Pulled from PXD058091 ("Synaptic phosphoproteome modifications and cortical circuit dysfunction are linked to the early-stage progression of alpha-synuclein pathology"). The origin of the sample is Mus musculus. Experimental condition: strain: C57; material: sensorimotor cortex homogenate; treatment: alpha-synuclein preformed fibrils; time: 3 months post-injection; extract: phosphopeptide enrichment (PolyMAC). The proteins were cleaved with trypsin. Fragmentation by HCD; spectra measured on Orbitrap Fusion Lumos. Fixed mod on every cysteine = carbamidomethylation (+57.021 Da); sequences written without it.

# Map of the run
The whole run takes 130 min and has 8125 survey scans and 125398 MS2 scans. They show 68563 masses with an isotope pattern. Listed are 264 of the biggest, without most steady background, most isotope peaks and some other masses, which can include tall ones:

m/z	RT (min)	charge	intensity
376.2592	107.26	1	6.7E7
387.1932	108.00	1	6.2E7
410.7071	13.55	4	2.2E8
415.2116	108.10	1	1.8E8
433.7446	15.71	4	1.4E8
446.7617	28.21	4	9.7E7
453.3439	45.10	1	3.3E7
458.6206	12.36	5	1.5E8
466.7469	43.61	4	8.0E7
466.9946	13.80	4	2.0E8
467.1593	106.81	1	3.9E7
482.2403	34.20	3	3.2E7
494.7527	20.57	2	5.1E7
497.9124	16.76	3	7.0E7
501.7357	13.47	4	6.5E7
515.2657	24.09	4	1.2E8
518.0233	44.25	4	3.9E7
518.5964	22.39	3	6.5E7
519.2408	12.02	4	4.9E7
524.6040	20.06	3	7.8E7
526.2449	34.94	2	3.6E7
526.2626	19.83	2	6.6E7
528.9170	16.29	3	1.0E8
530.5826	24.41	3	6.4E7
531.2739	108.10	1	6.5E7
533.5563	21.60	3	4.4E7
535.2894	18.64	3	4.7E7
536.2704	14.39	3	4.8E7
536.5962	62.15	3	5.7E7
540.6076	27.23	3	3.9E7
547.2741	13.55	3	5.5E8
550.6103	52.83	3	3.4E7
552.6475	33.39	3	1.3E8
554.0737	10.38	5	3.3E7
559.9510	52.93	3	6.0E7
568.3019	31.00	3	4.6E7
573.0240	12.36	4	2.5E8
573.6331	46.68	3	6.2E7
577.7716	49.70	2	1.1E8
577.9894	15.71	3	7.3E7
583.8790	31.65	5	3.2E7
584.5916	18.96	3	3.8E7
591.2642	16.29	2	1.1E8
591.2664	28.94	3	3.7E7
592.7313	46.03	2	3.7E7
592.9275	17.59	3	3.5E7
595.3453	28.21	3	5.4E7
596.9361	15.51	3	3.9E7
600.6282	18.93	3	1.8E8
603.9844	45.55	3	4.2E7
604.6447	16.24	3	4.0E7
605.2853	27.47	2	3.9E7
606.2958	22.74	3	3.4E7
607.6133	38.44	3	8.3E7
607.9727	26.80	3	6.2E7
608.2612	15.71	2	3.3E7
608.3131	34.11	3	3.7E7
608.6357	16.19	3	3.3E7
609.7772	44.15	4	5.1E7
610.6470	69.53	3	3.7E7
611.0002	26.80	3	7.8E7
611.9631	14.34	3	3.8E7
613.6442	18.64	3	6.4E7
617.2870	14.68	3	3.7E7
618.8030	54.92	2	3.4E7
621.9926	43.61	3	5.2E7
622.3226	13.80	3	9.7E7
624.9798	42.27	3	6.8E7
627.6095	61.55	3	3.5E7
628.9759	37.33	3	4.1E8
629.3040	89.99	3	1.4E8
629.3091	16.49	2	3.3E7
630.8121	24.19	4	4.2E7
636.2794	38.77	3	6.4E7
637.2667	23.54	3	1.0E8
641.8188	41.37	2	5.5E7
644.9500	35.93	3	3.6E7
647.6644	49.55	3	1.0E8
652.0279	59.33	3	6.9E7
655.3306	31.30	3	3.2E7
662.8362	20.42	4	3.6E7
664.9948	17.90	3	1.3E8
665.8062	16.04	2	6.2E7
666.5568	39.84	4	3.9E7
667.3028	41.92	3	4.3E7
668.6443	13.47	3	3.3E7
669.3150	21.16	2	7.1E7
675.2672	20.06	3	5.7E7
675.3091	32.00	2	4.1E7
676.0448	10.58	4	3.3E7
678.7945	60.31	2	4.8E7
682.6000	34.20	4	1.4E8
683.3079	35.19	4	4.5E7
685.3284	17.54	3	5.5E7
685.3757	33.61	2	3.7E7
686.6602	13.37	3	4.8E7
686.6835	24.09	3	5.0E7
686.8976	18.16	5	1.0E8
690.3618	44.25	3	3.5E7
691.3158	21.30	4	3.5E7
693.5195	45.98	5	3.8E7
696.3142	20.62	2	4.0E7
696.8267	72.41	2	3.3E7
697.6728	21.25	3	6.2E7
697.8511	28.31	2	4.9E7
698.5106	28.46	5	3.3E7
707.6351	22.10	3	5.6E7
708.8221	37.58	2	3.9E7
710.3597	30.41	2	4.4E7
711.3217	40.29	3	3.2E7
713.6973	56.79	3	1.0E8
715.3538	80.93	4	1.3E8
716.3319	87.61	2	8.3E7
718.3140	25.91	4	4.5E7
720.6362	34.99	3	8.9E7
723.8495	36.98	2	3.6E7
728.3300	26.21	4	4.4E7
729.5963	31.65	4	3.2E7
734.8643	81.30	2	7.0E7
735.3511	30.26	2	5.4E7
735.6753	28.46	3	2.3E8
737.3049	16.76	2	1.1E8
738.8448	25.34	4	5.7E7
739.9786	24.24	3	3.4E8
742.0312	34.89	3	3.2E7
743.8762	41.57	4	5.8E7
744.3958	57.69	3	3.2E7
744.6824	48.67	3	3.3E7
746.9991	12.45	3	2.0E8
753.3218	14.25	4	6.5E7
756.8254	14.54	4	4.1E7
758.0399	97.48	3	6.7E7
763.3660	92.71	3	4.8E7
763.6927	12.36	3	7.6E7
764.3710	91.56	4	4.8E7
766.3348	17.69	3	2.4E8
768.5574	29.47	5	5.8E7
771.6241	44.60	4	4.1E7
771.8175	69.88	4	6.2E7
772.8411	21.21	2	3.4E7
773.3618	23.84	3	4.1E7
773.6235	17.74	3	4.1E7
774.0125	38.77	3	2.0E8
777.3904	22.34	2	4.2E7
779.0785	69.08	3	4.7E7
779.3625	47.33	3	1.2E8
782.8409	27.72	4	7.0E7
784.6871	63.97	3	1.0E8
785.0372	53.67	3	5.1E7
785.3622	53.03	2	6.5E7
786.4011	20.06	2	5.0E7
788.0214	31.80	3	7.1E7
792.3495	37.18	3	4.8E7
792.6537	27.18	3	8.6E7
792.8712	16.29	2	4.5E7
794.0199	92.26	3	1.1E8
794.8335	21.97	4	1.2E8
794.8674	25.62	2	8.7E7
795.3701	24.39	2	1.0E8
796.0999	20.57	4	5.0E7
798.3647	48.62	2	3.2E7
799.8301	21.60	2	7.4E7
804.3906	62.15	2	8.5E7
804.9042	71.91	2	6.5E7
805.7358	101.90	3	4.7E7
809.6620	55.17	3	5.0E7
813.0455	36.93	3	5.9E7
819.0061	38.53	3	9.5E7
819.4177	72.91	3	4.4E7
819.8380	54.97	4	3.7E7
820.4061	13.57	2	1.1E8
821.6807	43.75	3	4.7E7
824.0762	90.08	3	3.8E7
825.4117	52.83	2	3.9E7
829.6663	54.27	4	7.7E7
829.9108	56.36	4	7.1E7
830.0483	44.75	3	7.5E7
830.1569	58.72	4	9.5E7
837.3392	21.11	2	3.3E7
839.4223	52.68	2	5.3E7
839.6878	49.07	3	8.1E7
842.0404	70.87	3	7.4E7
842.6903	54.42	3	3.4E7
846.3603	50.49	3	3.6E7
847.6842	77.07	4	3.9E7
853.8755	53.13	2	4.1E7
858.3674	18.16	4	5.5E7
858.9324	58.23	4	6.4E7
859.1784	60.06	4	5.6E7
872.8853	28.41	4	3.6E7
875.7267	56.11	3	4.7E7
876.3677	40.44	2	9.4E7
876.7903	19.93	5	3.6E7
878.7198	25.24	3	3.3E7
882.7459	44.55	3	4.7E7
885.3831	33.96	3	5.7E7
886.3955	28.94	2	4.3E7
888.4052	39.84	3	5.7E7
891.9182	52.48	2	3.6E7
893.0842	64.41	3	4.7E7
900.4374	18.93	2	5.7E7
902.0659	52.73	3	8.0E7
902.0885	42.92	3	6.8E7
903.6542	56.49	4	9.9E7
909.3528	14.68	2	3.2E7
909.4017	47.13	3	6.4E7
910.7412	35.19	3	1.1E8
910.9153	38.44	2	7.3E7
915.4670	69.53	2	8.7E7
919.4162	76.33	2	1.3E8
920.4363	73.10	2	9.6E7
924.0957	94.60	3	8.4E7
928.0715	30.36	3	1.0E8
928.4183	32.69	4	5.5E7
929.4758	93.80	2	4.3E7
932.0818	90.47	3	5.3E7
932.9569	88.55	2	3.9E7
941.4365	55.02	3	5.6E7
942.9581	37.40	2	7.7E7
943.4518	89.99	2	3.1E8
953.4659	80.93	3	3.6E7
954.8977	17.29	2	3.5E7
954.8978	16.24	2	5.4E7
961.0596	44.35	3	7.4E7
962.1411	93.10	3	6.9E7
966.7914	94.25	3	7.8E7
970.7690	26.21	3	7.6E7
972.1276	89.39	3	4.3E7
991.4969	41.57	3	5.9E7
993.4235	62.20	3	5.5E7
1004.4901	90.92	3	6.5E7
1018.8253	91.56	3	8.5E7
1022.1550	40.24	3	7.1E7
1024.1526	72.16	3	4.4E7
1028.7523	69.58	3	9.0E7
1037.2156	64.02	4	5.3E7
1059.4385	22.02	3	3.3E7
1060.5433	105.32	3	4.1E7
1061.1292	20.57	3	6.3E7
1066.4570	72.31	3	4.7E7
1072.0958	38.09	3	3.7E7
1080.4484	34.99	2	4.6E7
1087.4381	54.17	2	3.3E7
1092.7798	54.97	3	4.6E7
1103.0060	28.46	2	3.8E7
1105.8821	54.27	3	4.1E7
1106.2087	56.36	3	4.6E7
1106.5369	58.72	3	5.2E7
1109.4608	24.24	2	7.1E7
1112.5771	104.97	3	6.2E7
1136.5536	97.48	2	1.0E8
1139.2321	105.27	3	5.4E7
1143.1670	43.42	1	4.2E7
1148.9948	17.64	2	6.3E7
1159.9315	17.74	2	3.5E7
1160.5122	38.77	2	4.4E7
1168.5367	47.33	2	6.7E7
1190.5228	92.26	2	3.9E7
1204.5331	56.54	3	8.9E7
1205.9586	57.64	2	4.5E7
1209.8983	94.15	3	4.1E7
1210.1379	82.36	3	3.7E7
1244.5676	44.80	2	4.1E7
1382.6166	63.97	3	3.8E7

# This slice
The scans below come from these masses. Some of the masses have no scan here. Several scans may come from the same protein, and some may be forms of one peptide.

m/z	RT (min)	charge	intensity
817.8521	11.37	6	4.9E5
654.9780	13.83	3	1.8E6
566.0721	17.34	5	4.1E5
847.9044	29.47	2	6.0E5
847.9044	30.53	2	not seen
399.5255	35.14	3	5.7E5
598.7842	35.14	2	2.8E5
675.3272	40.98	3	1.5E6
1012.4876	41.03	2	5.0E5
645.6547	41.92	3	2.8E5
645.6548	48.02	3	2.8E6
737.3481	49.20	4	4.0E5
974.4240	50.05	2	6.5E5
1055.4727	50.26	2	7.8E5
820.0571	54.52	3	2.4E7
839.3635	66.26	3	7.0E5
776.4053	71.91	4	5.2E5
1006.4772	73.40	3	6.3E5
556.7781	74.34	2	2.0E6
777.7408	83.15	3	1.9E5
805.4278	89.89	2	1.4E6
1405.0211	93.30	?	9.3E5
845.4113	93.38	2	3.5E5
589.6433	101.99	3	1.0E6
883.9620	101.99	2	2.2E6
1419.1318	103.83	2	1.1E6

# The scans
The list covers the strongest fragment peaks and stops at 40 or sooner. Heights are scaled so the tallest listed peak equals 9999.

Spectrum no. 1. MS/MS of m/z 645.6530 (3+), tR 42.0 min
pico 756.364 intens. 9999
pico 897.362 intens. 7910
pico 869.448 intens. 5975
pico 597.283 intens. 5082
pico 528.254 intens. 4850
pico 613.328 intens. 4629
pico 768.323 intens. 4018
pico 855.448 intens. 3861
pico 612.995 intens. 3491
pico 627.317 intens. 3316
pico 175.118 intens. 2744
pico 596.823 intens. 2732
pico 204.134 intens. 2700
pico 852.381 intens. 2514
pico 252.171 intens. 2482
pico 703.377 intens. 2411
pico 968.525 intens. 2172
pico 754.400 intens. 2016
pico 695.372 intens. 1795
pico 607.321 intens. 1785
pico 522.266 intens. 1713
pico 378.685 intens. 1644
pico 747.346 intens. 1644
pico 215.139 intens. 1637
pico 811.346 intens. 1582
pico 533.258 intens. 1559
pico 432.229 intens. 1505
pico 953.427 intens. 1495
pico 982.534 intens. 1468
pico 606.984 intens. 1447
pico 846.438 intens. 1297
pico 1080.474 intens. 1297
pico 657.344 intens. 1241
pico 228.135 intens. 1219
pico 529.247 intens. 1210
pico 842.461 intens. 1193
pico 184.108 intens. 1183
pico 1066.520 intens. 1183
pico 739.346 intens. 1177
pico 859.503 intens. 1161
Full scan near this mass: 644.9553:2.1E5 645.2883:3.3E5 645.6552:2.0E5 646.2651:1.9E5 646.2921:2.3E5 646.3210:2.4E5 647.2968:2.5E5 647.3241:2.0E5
Ions assigned: 204.13 y2+ +GK; 432.23 y4+ +PM; 852.38 y7+ +PRS(ph); 953.43 y8+ +T; 1066.52 y9+ +I; 528.25 b5+; 627.32 b6+ +V; 756.36 b7+ +E; 378.69 b7++; 869.45 b8+ +I; 982.53 b9+ +I; 657.34 y6-H3PO4+; 754.40 y7-H3PO4+; 855.45 y8-H3PO4+; 968.53 y9-H3PO4+; 739.35 b7-NH3+; 703.38 b13-H3PO4++; 613.00 parent-H3PO4+++; 215.14 internal-IT; 613.33 parent-H3PO4+++ isotope
Best candidate: RANADVEIITPRS(ph)PMGK 0.99
Source protein: Phospholipid phosphatase-related protein type 4 (Plppr4, Q7TME0)

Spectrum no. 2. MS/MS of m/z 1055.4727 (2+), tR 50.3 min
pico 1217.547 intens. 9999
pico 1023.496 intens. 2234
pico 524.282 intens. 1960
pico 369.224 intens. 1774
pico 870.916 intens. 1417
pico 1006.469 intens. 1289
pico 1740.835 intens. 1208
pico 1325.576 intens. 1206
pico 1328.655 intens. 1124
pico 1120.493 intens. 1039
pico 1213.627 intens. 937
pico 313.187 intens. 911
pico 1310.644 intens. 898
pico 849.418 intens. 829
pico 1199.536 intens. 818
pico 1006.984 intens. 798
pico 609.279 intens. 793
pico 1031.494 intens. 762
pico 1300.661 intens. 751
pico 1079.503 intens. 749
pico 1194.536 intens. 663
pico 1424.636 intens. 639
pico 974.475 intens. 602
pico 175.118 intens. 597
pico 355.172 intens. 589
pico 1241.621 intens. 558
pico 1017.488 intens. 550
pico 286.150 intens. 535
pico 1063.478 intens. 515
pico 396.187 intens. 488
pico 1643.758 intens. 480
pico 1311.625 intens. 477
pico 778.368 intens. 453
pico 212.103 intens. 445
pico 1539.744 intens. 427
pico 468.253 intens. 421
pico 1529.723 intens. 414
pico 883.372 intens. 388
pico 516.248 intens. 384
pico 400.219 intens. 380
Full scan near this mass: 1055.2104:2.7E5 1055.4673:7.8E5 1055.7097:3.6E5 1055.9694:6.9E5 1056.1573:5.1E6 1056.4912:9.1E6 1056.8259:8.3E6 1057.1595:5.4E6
Ions assigned: 175.12 y1+ +R; 369.22 y3+ +PP; 849.42 y8-H3PO4+; 1079.50 y10-H3PO4+; 1194.54 y11-H3PO4+; 1325.58 y12-H3PO4+; 1424.64 y13-H3PO4+; 1017.49 b9-NH3+; 1643.76 b15-H3PO4+; 870.92 b16-H3PO4++; 1006.47 parent-H3PO4++
Best candidate: KMSLQVMDTEPEGQS(ph)PPR 0.90
Source protein: Phospholipid phosphatase-related protein type 4 (Plppr4, Q7TME0)

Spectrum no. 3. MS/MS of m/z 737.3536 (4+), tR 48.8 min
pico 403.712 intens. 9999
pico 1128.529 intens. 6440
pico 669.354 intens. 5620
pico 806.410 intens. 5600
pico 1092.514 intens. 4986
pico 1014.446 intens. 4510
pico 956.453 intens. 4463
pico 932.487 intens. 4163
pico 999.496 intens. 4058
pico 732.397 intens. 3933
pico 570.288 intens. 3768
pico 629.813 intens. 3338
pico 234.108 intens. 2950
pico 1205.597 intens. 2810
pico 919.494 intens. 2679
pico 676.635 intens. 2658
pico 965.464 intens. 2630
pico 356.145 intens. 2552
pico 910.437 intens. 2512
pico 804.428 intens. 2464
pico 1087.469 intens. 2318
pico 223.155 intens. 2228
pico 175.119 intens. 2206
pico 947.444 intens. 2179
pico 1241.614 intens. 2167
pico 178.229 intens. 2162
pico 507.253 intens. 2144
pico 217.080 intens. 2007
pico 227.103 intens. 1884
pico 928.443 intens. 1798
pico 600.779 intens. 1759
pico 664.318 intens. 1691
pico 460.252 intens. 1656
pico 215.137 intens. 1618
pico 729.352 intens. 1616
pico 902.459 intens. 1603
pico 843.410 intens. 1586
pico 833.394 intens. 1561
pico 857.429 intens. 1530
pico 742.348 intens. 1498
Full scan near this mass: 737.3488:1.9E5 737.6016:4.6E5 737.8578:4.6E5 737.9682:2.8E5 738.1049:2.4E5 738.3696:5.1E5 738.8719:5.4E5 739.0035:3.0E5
Ions assigned: 175.12 y1+ +R; 507.25 y5+; 732.40 y7+ +PK; 1087.47 y10+ +STS(ph); 600.78 y11++ +I; 1014.45 y18++; 676.64 y18+++; 570.29 b6+; 669.35 b7+ +V; 806.41 b8+ +H; 403.71 b8++; 919.49 b9+ +I; 460.25 b9++; 902.46 b9-NH3+; 965.46 b18-NH3++; 227.10 internal-PE; 356.15 internal-PEE
Best candidate: PGSSQLVHIPEETQENISTS(ph)PKSSSAR 0.75; PGSSQLVHIPEETQENIST(ph)SPKSSSAR 0.05; PGSSQLVHIPEETQENIS(ph)TSPKSSSAR 0.05
Source protein: Phospholipid phosphatase-related protein type 4 (Plppr4, Q7TME0)

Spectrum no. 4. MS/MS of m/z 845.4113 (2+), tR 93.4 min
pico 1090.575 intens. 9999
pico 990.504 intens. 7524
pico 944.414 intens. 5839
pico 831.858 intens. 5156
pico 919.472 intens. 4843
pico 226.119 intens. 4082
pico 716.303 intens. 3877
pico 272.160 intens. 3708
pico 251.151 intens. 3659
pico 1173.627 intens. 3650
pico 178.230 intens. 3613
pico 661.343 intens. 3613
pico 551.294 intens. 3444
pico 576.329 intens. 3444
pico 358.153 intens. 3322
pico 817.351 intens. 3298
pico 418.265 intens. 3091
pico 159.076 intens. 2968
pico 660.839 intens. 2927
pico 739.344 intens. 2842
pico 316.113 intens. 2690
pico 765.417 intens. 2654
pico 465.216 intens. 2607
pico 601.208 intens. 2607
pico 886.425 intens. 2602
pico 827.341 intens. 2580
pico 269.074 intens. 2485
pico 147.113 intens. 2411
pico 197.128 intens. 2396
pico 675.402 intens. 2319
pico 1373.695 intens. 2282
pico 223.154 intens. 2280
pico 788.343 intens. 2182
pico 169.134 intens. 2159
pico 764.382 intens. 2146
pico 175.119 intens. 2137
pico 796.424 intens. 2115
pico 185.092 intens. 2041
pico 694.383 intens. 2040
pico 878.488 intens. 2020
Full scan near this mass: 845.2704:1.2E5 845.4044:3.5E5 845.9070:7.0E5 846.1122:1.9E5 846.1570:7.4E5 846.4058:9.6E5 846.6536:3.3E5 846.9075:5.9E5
Ions assigned: 147.11 y1+ +K; 418.27 y4+ +ATV; 694.38 y6+ +FE; 765.42 y7+ +A; 878.49 y8+ +L; 1090.58 y10+ +PD; 159.08 b2+ +TG; 272.16 b3+ +L; 660.84 y12-H3PO4++; 796.42 parent-H3PO4++; 661.34 y12-H3PO4++ isotope
Best candidate: TGLFT(ph)PDLAFEATVK 0.99
Source protein: a variant or close relative of Dynamin-1 (Dnm1, P39053)

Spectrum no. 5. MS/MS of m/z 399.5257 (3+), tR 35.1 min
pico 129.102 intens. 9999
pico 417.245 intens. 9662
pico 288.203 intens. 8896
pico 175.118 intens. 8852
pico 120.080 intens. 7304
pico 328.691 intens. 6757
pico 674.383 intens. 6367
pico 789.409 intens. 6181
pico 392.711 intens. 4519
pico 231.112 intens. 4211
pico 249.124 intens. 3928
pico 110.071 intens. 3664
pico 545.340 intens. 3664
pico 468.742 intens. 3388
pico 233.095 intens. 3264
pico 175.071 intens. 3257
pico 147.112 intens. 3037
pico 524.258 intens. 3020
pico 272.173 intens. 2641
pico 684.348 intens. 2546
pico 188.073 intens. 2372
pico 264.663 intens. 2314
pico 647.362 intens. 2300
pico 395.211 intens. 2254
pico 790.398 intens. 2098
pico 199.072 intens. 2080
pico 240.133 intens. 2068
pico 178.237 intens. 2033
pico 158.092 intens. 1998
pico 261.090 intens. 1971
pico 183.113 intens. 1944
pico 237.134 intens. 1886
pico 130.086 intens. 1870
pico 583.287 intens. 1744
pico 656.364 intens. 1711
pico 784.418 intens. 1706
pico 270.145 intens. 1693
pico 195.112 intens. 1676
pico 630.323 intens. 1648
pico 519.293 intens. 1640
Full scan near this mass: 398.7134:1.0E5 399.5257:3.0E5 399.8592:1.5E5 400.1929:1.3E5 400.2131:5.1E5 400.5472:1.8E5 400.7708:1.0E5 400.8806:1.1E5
Ions assigned: 175.12 y1+ +R; 288.20 y2+ +L; 417.25 y3+ +E; 545.34 y4+ +K; 674.38 y5+ +E; 789.41 y6+ +D; 395.21 y6++; 468.74 y7++ +F; 261.09 b2+ +ME; 158.09 y1-NH3+; 264.66 y4-NH3++; 328.69 y5-H2O++; 524.26 y8-H2O++; 233.10 a2+; 120.08 imm. F
Best candidate: MEFDEKELR 0.99
Source protein: Dynamin-1 (Dnm1, P39053)

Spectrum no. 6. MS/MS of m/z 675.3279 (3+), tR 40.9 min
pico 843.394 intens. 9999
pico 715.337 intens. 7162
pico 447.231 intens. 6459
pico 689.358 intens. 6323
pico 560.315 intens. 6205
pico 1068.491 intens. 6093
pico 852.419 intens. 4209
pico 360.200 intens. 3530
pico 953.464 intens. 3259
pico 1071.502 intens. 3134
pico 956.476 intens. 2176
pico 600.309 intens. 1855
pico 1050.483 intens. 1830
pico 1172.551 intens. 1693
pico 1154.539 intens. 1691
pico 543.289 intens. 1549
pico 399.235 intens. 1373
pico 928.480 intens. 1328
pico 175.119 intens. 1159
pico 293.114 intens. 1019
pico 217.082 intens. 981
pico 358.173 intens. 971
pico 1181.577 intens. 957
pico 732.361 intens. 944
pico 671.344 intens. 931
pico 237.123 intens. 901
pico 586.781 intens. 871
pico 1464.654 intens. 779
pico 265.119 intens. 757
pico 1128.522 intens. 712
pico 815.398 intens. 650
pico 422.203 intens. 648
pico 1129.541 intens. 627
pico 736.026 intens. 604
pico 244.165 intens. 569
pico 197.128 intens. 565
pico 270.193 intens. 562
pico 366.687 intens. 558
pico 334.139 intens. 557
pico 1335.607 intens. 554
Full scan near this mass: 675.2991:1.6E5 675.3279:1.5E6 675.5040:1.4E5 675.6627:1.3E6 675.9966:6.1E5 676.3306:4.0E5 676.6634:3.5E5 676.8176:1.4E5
Ions assigned: 175.12 y1+ +R; 360.20 y4+ +GGA; 447.23 y5+ +S; 560.32 y6+ +L; 689.36 y7+ +E; 852.42 y8+ +Y; 953.46 y9+ +T; 1068.49 y10+ +D; 1181.58 y11+ +I; 270.19 b2+ +RI; 399.24 b3+ +E; 543.29 b5+ +GS; 600.31 b6+ +G; 715.34 b7+ +D; 358.17 b7++; 843.39 b8+ +Q; 422.20 b8++; 956.48 b9+ +I; 1071.50 b10+ +D; 1172.55 b11+ +T; 586.78 b11++; 1335.61 b12+ +Y; 1464.65 b13+ +E; 671.34 y7-H2O+; 1050.48 y10-H2O+; 1154.54 b11-H2O+; 815.40 a8+; 928.48 a9+; 217.08 internal-DT; 237.12 internal-TY-CO; 265.12 internal-TY; 293.11 internal-YE
Best candidate: RIEGSGDQIDTYELSGGAR 0.99
Source protein: Dynamin-1 (Dnm1, P39053)

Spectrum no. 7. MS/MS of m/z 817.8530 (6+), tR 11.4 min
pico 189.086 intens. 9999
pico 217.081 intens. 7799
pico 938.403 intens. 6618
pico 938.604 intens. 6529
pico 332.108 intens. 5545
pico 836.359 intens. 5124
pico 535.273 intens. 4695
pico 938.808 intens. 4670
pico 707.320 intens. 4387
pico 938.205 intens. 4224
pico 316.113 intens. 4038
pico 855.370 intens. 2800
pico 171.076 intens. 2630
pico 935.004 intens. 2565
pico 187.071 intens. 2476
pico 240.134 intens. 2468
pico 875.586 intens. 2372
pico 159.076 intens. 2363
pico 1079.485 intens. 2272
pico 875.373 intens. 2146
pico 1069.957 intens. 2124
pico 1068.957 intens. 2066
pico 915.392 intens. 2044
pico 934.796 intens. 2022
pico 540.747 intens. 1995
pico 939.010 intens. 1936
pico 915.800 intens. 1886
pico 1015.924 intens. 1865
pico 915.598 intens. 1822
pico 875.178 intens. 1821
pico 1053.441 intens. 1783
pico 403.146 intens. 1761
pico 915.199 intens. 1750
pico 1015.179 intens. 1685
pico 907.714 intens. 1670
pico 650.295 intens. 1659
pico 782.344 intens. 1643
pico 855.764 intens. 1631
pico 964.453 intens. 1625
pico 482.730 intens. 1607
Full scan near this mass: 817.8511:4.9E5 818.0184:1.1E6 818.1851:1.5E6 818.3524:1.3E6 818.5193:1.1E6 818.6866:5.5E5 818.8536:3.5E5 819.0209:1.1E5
Ions assigned: none made
Best candidate: no reliable match

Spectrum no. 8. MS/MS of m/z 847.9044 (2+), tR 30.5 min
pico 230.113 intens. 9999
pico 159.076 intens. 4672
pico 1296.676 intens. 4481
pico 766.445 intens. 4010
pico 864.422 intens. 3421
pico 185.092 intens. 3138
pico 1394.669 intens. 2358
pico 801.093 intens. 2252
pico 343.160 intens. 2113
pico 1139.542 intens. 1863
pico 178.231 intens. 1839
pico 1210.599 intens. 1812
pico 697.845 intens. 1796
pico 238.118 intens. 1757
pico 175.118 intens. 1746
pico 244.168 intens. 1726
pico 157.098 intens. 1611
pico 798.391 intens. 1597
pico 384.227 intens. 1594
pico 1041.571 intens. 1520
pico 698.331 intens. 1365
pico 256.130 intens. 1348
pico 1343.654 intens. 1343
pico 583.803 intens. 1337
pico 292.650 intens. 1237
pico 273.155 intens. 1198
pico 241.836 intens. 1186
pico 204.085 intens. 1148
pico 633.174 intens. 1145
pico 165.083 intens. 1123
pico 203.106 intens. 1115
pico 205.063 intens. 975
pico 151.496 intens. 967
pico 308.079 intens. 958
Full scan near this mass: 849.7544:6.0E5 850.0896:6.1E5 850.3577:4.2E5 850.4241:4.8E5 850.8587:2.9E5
Ions assigned: 244.17 y2+ +PK; 864.42 y8+; 1139.54 y11+ +SST; 1210.60 y12+ +A; 1394.67 y14+ +PS; 697.85 y14++; 159.08 b2+ +SA; 230.11 b3+ +A; 384.23 y4-H3PO4+; 766.45 y8-H3PO4+; 1041.57 y11-H3PO4+; 1296.68 y14-H3PO4+; 157.10 internal-PS-CO; 185.09 internal-PS; 238.12 internal-APS-H2O; 256.13 internal-APS
Best candidate: SAAAPSASSTPTAIAS(ph)PK 0.90
Source protein: Gamma-aminobutyric acid receptor subunit alpha-3 (Gabra3, P26049)

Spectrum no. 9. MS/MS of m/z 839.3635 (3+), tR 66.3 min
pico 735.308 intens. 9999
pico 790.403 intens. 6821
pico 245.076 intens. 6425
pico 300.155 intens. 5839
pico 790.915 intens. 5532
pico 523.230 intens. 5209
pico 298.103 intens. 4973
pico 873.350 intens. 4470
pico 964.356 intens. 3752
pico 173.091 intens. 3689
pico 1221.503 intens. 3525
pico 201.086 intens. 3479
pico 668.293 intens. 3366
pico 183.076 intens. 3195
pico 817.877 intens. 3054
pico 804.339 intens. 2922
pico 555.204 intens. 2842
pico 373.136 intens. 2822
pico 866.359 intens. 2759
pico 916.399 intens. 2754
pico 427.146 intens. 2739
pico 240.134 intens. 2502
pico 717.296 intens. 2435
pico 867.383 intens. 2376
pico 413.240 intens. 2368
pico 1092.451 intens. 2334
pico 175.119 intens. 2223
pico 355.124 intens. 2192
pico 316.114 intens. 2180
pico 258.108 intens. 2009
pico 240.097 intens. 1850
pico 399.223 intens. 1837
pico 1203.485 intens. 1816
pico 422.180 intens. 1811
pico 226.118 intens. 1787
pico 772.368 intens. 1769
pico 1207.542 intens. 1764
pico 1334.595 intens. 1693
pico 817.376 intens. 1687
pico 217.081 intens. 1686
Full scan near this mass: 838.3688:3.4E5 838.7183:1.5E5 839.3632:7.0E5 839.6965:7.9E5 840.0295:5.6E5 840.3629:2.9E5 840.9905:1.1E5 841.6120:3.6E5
Ions assigned: 175.12 y1+ +R; 422.18 y3+ +CS; 523.23 y4+ +T; 735.31 y6+ +PD; 866.36 y14++; 201.09 b2+ +EA; 316.11 b3+ +D; 717.30 y6-H2O+; 964.36 y8-H3PO4+; 1092.45 y9-H3PO4+; 1221.50 y10-H3PO4+; 183.08 b2-H2O+; 298.10 b3-H2O+; 427.15 b4-H2O+; 555.20 b5-H2O+; 668.29 b6-H2O+; 173.09 a2+; 217.08 internal-DT; 240.10 internal-EQ-H2O; 245.08 internal-DE; 258.11 internal-EQ; 300.16 internal-VAE; 355.12 internal-DEQ-H2O; 373.14 internal-DEQ; 399.22 internal-VAEV; 413.24 internal-LVAE
Best candidate: EADEQLVAEVIEKCS(ph)PDTCSR 0.99
Source protein: Transforming acidic coiled-coil-containing protein 1 (Tacc1, Q6Y685)

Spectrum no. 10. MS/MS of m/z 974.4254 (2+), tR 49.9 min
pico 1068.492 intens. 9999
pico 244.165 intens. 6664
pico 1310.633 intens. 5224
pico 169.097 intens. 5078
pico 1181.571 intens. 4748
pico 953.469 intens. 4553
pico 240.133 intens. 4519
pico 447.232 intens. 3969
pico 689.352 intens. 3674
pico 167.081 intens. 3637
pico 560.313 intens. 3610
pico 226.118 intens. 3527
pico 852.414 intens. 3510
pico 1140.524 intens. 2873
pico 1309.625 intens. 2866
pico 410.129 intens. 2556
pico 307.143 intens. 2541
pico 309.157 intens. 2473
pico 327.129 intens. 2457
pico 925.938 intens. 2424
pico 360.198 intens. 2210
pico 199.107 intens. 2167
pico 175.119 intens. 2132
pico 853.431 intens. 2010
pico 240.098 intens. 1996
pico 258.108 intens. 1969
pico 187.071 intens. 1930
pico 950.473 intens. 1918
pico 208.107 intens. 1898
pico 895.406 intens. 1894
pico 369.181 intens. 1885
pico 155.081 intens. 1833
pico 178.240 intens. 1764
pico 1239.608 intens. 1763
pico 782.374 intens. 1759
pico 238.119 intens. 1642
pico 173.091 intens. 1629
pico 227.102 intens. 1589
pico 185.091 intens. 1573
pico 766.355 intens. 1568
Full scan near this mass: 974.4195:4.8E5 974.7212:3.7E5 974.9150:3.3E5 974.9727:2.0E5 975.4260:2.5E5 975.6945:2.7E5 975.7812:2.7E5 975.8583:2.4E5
Relative to scan 6, this peptide measures about 76.13 Da lighter. Shared peaks include that scan's y4+, y5+, y6+, y7+, y8+, y9+, y10+ and y11+.
Ions assigned: 175.12 y1+ +R; 360.20 y4+ +GGA; 447.23 y5+ +S; 560.31 y6+ +L; 689.35 y7+ +E; 852.41 y8+ +Y; 953.47 y9+ +T; 1068.49 y10+ +D; 1181.57 y11+ +I; 1309.63 y12+ +Q; 369.18 b4-H3PO4+; 782.37 b8-H3PO4+
Best candidate: IEGS(ph)GDQIDTYELSGGAR 0.99
Source protein: Dynamin-1 (Dnm1, P39053)

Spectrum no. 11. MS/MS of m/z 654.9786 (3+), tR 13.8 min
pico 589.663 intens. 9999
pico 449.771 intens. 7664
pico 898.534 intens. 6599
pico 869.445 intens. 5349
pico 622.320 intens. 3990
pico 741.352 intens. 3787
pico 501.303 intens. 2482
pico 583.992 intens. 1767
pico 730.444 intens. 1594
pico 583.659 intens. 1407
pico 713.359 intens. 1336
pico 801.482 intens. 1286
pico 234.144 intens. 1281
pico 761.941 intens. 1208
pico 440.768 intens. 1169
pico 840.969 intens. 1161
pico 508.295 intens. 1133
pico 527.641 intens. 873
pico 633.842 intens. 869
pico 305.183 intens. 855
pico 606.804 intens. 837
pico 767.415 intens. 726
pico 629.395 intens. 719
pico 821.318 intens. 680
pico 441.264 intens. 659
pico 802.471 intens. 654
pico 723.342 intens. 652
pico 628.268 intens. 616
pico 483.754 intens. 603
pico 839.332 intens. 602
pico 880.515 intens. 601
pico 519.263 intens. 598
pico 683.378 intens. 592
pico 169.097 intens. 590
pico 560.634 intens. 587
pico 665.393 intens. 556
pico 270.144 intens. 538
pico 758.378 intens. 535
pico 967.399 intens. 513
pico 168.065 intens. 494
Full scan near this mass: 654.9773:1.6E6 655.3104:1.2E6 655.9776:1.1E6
Ions assigned: 801.48 y7+; 898.53 y8+ +P; 449.77 y8++; 821.32 b7+; 880.52 y8-H2O+; 440.77 y8-H2O++; 441.26 y8-NH3++
Best candidate: SKPDDDYEDPKDVQAIK 0.60; another sequence or form 0.40
Source protein: Cilia- and flagella-associated protein 44 (Cfap44, E9Q5M6), if the peptide is right

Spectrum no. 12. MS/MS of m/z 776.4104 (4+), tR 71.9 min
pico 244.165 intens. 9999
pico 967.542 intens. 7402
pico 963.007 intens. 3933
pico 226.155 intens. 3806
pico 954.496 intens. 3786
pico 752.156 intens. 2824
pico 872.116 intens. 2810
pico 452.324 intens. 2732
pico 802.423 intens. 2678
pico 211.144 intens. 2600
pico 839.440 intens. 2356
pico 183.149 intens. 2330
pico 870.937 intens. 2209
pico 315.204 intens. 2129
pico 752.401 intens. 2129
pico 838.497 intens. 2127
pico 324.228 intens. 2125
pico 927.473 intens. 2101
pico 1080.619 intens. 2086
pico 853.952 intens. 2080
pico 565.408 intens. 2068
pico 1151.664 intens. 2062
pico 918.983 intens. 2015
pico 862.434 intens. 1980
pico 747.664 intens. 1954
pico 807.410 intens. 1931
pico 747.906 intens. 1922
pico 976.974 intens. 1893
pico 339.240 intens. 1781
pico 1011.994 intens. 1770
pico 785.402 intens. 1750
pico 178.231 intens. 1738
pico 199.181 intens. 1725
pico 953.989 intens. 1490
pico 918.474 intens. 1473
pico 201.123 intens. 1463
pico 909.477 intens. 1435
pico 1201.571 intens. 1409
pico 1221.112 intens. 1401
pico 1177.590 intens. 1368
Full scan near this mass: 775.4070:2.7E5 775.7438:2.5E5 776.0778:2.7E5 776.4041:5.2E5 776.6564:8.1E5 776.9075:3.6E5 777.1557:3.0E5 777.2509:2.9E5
Ions assigned: 244.17 y2+ +PK; 315.20 y3+ +A; 1011.99 y18++; 226.16 b2+ +KP; 339.24 b3+ +L; 452.32 b4+ +L; 565.41 b5+ +L; 838.50 b8+ +SAD; 967.54 b9+ +E; 1080.62 b10+ +L; 1151.66 b11+ +A; 870.94 y16-H3PO4++; 927.47 y17-H3PO4++; 963.01 y18-H3PO4++; 183.15 internal-PL-CO; 201.12 internal-LS; 211.14 internal-PL; 324.23 internal-PLL
Best candidate: KPLLLSADELALETRPAEKEDTS(ph)SLAPK 0.30; KPLLLSADELALETRPAEKEDTSS(ph)LAPK 0.25; KPLLLSADELALETRPAEKEDT(ph)SSLAPK 0.20; KPLLLSADELALET(ph)RPAEKEDTSSLAPK 0.10
Source protein: Major facilitator superfamily domain-containing protein 4A (Mfsd4a, Q6PDC8)

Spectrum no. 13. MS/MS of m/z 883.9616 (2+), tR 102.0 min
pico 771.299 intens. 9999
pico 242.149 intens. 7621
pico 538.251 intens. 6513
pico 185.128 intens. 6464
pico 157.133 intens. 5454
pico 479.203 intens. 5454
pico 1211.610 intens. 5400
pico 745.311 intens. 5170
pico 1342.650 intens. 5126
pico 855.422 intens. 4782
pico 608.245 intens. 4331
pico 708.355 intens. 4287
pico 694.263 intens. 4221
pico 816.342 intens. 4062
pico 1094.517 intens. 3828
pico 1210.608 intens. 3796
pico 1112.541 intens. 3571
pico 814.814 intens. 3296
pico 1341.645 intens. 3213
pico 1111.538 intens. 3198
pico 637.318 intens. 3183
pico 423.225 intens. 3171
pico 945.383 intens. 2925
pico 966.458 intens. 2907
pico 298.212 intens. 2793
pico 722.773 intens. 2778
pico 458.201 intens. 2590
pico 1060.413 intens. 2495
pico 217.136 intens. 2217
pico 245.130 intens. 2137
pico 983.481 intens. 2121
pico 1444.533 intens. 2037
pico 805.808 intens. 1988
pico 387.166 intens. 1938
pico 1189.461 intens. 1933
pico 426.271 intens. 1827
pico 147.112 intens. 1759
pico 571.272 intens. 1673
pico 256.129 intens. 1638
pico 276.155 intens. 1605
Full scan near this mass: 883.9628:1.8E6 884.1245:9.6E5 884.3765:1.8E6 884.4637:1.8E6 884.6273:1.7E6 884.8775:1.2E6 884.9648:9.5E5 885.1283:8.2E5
Ions assigned: 147.11 y1+ +K; 276.16 y2+ +E; 423.23 y3+ +F; 538.25 y4+ +D; 637.32 y5+ +V; 708.36 y6+ +A; 855.42 y7+ +F; 983.48 y8+ +Q; 1111.54 y9+ +Q; 1210.61 y10+ +V; 1341.65 y11+ +M; 185.13 b2+ +AL; 298.21 b3+ +L; 426.27 b4+ +Q; 966.46 y8-NH3+; 1094.52 y9-NH3+; 157.13 a2+; 242.15 internal-LQ; 1112.54 y9+ isotope; 1211.61 y10+ isotope; 1342.65 y11+ isotope
Best candidate: ALLQMVQQFAVDFEK 0.99
Source protein: Dynamin-1 (Dnm1, P39053) (or a close relative)

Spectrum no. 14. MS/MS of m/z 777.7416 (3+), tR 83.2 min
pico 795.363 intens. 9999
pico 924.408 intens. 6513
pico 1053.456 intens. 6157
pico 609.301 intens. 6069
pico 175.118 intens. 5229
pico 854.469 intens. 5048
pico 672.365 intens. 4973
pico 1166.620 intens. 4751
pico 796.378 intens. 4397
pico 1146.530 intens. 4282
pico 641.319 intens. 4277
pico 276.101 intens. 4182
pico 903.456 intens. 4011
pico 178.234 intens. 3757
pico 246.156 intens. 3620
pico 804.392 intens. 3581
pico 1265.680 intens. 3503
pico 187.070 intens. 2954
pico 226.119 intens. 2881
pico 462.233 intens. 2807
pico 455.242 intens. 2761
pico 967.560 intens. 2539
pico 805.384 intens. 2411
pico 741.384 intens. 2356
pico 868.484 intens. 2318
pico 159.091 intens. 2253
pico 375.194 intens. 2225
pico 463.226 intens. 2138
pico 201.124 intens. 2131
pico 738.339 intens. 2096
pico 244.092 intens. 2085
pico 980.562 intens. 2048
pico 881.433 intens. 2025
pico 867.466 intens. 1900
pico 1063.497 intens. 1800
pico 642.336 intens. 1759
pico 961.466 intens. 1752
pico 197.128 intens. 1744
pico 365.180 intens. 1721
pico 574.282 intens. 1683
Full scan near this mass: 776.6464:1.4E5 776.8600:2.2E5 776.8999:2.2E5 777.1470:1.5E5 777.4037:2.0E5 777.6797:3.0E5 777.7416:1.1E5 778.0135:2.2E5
Ions assigned: 175.12 y1+ +R; 246.16 y2+ +A; 375.19 y3+ +E; 672.37 y6+ +PSL; 867.47 b8+; 980.56 b9+ +L; 1166.62 b11+ +EG; 1265.68 b12+ +V; 741.38 y7-H3PO4+; 854.47 y8-H3PO4+; 967.56 y9-H3PO4+; 574.28 y10-NH3++
Best candidate: LVSRPQDALEGVILS(ph)PSLEAR at M+1 0.98
Source protein: ATPase family AAA domain-containing protein 3A (Atad3a, Q925I1)

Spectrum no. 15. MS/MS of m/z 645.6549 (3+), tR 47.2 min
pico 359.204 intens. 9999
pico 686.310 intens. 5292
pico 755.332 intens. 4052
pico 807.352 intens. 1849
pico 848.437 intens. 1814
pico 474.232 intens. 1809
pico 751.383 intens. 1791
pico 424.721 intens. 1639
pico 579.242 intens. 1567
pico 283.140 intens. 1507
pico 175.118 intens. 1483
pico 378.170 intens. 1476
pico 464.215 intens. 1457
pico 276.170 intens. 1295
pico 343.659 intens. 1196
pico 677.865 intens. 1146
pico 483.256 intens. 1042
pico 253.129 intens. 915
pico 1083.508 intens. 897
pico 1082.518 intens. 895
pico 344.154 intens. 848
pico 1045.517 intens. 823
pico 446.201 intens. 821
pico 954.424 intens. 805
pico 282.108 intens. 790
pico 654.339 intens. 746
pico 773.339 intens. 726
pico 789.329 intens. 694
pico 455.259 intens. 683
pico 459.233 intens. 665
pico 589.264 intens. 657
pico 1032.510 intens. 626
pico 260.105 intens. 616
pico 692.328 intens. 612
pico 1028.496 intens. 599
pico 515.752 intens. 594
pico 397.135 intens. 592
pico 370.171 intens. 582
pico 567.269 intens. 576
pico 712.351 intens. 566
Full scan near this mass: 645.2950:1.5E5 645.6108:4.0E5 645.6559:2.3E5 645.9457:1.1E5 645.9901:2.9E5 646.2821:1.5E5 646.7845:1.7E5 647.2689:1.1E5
Ions assigned: 175.12 y1+ +R; 751.38 y7+; 848.44 y8+ +P; 424.72 y8++; 370.17 b4+; 483.26 b5+ +L; 459.23 y9-H3PO4++; 1045.52 y10-H3PO4+; 677.87 y13-H3PO4++; 455.26 a5+
Best candidate: PSQGLPVIQS(ph)PPSSPAHR 0.90

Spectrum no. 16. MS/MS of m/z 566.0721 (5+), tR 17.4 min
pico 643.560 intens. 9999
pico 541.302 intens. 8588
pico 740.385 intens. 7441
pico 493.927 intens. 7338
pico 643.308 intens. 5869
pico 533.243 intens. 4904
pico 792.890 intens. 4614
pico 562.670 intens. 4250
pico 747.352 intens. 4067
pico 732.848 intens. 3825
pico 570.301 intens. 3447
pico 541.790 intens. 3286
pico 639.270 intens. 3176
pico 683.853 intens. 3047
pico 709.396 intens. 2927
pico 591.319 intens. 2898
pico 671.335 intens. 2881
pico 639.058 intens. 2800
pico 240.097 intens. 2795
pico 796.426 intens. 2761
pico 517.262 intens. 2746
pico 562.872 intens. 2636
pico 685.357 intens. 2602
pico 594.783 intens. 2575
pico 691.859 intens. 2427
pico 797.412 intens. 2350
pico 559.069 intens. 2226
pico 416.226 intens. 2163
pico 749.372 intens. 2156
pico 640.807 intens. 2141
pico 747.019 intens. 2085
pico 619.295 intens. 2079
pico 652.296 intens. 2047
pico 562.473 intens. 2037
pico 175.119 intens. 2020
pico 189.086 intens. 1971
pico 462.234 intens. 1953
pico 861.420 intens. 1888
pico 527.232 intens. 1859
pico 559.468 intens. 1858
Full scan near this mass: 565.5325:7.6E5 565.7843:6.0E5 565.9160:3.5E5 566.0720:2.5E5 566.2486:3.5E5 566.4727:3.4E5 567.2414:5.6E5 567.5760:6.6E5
Ions assigned: 175.12 y1+ +R; 541.79 y9++; 570.30 y10++ +G; 749.37 y13++ +ETQ; 792.89 y14++ +S; 861.42 y15++ +H; 747.02 y20+++; 240.10 b2-NH3+; 562.47 parent-H2O^5; 562.67 parent-NH3^5; 562.87 parent-NH3^5 isotope; 747.35 y20+++ isotope
Best candidate: QQPPHSSSQQHSETQGPEFSRPPPR 0.90
Source protein: Ubiquinone biosynthesis protein COQ9, mitochondrial (Coq9, Q8K1Z0)

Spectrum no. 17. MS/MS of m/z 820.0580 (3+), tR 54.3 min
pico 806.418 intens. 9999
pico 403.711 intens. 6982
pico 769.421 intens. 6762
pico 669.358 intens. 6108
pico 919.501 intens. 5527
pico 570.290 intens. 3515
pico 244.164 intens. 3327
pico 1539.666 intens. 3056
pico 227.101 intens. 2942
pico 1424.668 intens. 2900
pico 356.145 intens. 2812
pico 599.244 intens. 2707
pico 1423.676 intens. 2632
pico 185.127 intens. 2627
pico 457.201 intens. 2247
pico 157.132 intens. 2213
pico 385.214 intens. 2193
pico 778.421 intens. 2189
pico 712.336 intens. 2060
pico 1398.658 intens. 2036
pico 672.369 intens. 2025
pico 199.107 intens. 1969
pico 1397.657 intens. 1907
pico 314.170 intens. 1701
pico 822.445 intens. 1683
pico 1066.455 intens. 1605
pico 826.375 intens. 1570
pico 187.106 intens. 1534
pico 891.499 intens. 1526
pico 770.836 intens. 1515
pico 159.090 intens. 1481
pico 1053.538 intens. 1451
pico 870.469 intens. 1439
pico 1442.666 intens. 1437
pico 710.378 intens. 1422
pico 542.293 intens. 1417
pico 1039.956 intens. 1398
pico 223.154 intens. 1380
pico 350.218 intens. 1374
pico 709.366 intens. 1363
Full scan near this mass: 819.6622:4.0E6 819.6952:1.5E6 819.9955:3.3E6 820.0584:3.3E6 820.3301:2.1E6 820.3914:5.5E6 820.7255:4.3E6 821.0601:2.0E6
Ions assigned: 244.16 y2+ +PK; 599.24 y5+ +STS(ph); 712.34 y6+ +I; 826.38 y7+ +N; 1539.67 y13+; 457.20 b5+; 570.29 b6+ +L; 669.36 b7+ +V; 806.42 b8+ +H; 403.71 b8++; 919.50 b9+ +I; 1066.46 y9-NH3+; 542.29 a6+; 778.42 a8+; 199.11 internal-PE-CO; 227.10 internal-PE; 350.22 internal-LVH; 356.15 internal-PEE
Best candidate: PGSSQLVHIPEETQENISTS(ph)PK 0.65; PGSSQLVHIPEETQENIS(ph)TSPK 0.15; PGSSQLVHIPEETQENIST(ph)SPK 0.05
Source protein: Phospholipid phosphatase-related protein type 4 (Plppr4, Q7TME0)

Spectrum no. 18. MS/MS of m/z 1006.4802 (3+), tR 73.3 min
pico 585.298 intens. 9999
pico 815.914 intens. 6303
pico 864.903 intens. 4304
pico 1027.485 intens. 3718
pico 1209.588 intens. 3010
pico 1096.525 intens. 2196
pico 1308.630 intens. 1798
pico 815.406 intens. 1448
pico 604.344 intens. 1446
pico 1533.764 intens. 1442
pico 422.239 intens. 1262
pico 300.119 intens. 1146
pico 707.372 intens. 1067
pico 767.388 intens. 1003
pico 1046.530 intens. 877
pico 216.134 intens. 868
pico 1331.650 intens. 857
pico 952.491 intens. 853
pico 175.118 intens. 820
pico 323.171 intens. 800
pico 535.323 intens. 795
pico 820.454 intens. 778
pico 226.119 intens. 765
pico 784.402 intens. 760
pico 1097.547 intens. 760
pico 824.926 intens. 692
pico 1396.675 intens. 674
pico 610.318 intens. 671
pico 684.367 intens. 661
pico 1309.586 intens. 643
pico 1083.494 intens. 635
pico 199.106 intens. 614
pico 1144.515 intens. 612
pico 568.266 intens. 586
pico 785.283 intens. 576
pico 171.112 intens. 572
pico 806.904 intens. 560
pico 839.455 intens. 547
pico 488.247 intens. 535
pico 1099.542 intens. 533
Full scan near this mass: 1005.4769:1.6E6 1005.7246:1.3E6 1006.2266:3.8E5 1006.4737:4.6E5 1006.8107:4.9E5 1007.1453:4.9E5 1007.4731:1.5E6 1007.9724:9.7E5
Ions assigned: 785.28 y6+; 839.46 b9+; 1099.54 y10-H3PO4+
Best candidate: DGVSKPVGVEQPSDPTVQDALLDQMS(ph)PK 0.60; PISRETS(ph)DSHENNMDGPISLIRPKSR at M+1 0.05; another sequence or form 0.35
Source protein: Transforming acidic coiled-coil-containing protein 1 (Tacc1, Q6Y685), if the peptide is right

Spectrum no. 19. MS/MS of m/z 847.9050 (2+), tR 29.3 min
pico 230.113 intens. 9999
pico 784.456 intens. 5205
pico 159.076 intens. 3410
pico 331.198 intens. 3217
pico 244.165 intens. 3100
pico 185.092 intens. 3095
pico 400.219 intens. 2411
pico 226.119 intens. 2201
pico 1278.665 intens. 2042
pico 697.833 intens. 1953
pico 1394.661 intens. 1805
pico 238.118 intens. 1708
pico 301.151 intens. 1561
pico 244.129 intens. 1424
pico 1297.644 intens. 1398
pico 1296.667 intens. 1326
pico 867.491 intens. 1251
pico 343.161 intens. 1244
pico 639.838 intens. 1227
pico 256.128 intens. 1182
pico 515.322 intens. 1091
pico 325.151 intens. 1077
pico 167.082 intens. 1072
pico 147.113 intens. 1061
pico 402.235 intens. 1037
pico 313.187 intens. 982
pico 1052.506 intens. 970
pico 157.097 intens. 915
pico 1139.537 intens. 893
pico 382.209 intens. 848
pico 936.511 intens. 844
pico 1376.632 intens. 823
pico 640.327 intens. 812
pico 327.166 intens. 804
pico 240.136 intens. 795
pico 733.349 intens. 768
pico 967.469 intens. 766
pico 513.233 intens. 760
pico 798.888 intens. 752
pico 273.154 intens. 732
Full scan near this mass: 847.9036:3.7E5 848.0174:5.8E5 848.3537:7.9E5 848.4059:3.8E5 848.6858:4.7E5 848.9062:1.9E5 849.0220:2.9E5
The same precursor as scan 8. A modification may sit on another residue here, which would move the fragments between the two sites. Recurring here: scan 8's b2+, b3+, y2+, y11+, y14+ and y14++.
Ions assigned: 147.11 y1+ +K; 244.17 y2+ +P; 331.20 y3+ +S; 402.24 y4+ +A; 515.32 y5+ +I; 784.46 y8+ +PTA; 1052.51 y10+ +ST(ph); 1139.54 y11+ +S; 1394.66 y14+ +PSA; 697.83 y14++; 733.35 y15++ +A; 159.08 b2+ +SA; 230.11 b3+ +A; 301.15 b4+ +A; 313.19 y3-H2O+; 867.49 y9-H3PO4+; 1296.67 y14-H3PO4+; 1376.63 y14-H2O+; 273.15 a4+; 157.10 internal-PS-CO; 167.08 internal-PS-H2O; 185.09 internal-PS; 238.12 internal-APS-H2O; 240.14 internal-AAP; 256.13 internal-APS; 327.17 internal-AAPS; 343.16 internal-PSAS
Best candidate: SAAAPSASST(ph)PTAIASPK 0.90; SAAAPSASS(ph)TPTAIASPK 0.10
Source protein: Gamma-aminobutyric acid receptor subunit alpha-3 (Gabra3, P26049)

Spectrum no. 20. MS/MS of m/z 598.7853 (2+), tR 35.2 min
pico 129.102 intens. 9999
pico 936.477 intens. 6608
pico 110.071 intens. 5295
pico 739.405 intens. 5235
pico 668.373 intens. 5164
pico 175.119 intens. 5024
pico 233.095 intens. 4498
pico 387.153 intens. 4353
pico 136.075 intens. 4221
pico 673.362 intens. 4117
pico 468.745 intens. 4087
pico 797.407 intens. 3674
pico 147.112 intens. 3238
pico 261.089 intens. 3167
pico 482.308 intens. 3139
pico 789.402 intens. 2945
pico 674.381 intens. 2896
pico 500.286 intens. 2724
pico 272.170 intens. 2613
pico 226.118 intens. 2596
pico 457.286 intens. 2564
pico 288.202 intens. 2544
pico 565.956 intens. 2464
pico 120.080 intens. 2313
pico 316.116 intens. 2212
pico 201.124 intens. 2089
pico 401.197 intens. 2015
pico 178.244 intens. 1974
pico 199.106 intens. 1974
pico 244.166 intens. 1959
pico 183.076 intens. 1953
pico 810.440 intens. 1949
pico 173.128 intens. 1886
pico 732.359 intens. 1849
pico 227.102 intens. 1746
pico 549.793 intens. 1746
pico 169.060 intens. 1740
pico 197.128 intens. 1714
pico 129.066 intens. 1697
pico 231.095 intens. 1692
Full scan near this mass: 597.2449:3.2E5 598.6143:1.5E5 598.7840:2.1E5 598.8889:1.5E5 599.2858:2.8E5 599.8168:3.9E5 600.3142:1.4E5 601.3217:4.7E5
The same neutral mass as scan 5, at another charge and at about the same time. The peaks in common include that scan's b2+, y1+, y2+, y5+, y6+ and y7++.
Ions assigned: 175.12 y1+ +R; 288.20 y2+ +L; 674.38 y5+ +EKE; 789.40 y6+ +D; 936.48 y7+ +F; 468.75 y7++; 261.09 b2+ +ME; 233.10 a2+; 120.08 imm. F
Best candidate: MEFDEKELR 0.99
Source protein: Dynamin-1 (Dnm1, P39053)

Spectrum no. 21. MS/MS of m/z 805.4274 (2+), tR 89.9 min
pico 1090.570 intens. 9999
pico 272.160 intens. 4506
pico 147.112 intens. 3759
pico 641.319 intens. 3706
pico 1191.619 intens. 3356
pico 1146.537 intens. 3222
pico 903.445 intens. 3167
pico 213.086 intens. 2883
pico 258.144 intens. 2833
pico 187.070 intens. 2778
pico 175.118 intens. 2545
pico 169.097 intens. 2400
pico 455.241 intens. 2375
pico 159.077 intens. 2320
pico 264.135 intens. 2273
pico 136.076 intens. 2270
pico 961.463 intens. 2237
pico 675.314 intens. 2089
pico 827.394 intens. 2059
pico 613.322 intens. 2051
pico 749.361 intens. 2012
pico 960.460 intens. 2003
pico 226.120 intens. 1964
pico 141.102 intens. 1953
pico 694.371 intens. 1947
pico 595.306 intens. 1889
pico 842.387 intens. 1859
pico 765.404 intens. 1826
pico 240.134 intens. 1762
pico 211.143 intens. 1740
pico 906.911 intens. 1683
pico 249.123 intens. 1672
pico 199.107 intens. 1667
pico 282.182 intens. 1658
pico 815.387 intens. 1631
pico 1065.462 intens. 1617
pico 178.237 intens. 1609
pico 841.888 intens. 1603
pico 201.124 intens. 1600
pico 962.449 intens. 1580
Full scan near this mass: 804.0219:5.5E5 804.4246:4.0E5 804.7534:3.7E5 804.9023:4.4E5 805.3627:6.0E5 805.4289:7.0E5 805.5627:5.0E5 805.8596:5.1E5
Relative to scan 4, the neutral mass is about 79.97 Da lighter. Shared peaks include scan 4's b2+, b3+, y1+, y6+, y7+ and y10+.
Ions assigned: 147.11 y1+ +K; 694.37 y6+; 765.40 y7+ +A; 1090.57 y10+ +PDL; 1191.62 y11+ +T; 159.08 b2+ +TG; 272.16 b3+ +L
Best candidate: TGLFTPDLAFEATVK 0.99
Source protein: a variant or close relative of Dynamin-1 (Dnm1, P39053)

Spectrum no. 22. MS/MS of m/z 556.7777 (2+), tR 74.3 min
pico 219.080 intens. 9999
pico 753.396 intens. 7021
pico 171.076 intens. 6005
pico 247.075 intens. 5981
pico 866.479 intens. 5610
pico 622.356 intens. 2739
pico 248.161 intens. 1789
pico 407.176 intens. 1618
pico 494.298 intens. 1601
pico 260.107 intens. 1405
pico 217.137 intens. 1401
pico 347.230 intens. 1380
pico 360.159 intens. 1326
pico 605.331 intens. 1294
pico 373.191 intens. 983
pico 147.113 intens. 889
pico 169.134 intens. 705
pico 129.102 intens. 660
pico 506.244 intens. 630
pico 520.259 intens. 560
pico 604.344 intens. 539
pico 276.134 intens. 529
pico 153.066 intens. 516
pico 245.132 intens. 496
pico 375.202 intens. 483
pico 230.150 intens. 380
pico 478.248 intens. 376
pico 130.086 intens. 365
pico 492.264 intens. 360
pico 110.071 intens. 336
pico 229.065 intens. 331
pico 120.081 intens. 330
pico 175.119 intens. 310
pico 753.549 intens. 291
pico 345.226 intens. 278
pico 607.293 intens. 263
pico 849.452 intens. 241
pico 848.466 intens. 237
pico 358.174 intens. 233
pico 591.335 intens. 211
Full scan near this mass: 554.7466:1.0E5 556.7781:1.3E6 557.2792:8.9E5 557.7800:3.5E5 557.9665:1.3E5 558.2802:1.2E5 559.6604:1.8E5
Ions assigned: 147.11 y1+ +K; 248.16 y2+ +T; 347.23 y3+ +V; 494.30 y4+ +F; 622.36 y5+ +Q; 753.40 y6+ +M; 866.48 y7+ +L; 247.08 b2+ +DM; 360.16 b3+ +L; 129.10 y1-H2O+; 130.09 y1-NH3+; 230.15 y2-H2O+; 604.34 y5-H2O+; 605.33 y5-NH3+; 848.47 y7-H2O+; 849.45 y7-NH3+; 229.07 b2-H2O+; 219.08 a2+; 217.14 internal-ML-CO; 245.13 internal-ML; 260.11 internal-MQ; 276.13 internal-QF; 373.19 internal-LMQ; 375.20 internal-QFV; 407.18 internal-MQF; 506.24 internal-MQFV; 520.26 internal-LMQF; 120.08 imm. F
Best candidate: DMLMQFVTK 0.99
Source protein: Dynamin-1 (Dnm1, P39053)

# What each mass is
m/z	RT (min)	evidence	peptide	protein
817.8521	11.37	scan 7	no label	-
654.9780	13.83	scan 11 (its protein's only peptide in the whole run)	SKPDDDYEDPKDVQAIK (uncertain)	Cfap44, if the peptide is right (rests on one peptide)
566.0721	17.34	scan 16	QQPPHSSSQQHSETQGPEFSRPPPR	Coq9
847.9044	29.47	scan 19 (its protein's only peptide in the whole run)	SAAAPSASST(ph)PTAIASPK (site uncertain)	Gabra3 (rests on one peptide)
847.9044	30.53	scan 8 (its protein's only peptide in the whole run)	SAAAPSASSTPTAIAS(ph)PK	Gabra3 (rests on one peptide)
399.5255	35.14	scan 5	MEFDEKELR	Dnm1
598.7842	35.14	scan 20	MEFDEKELR	Dnm1
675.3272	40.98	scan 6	RIEGSGDQIDTYELSGGAR	Dnm1
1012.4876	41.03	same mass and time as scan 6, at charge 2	RIEGSGDQIDTYELSGGAR	Dnm1
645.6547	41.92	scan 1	RANADVEIITPRS(ph)PMGK	Plppr4
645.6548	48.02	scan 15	PSQGLPVIQS(ph)PPSSPAHR	-
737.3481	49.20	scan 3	PGSSQLVHIPEETQENISTS(ph)PKSSSAR (site uncertain)	Plppr4
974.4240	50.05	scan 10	IEGS(ph)GDQIDTYELSGGAR	Dnm1
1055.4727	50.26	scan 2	KMSLQVMDTEPEGQS(ph)PPR	Plppr4
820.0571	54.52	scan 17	PGSSQLVHIPEETQENISTS(ph)PK (site uncertain)	Plppr4
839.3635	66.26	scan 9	EADEQLVAEVIEKCS(ph)PDTCSR	Tacc1
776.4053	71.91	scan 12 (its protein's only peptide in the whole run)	KPLLLSADELALETRPAEKEDTS(ph)SLAPK (site uncertain)	Mfsd4a (rests on one peptide)
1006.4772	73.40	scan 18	DGVSKPVGVEQPSDPTVQDALLDQMS(ph)PK (uncertain)	Tacc1, if the peptide is right
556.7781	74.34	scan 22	DMLMQFVTK	Dnm1
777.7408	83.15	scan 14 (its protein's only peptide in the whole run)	LVSRPQDALEGVILS(ph)PSLEAR at M+1	Atad3a (rests on one peptide)
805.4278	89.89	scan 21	TGLFTPDLAFEATVK	a variant or close relative of Dnm1
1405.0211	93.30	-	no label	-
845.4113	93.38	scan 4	TGLFT(ph)PDLAFEATVK	a variant or close relative of Dnm1
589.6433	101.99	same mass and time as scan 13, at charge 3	ALLQMVQQFAVDFEK	Dnm1 (or a close relative)
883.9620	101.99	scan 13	ALLQMVQQFAVDFEK	Dnm1 (or a close relative)
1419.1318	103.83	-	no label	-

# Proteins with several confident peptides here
- Scans 1, 2, 3 and 17: 4 peptides of Phospholipid phosphatase-related protein type 4 (Plppr4, Q7TME0). These scans cover residues 392-408, 460-477 and 530-556 of its 766 residues.
- Scans 4, 5, 6, 10, 13, 20, 21 and 22: 6 peptides of Dynamin-1 (Dnm1, P39053) or of its close relatives.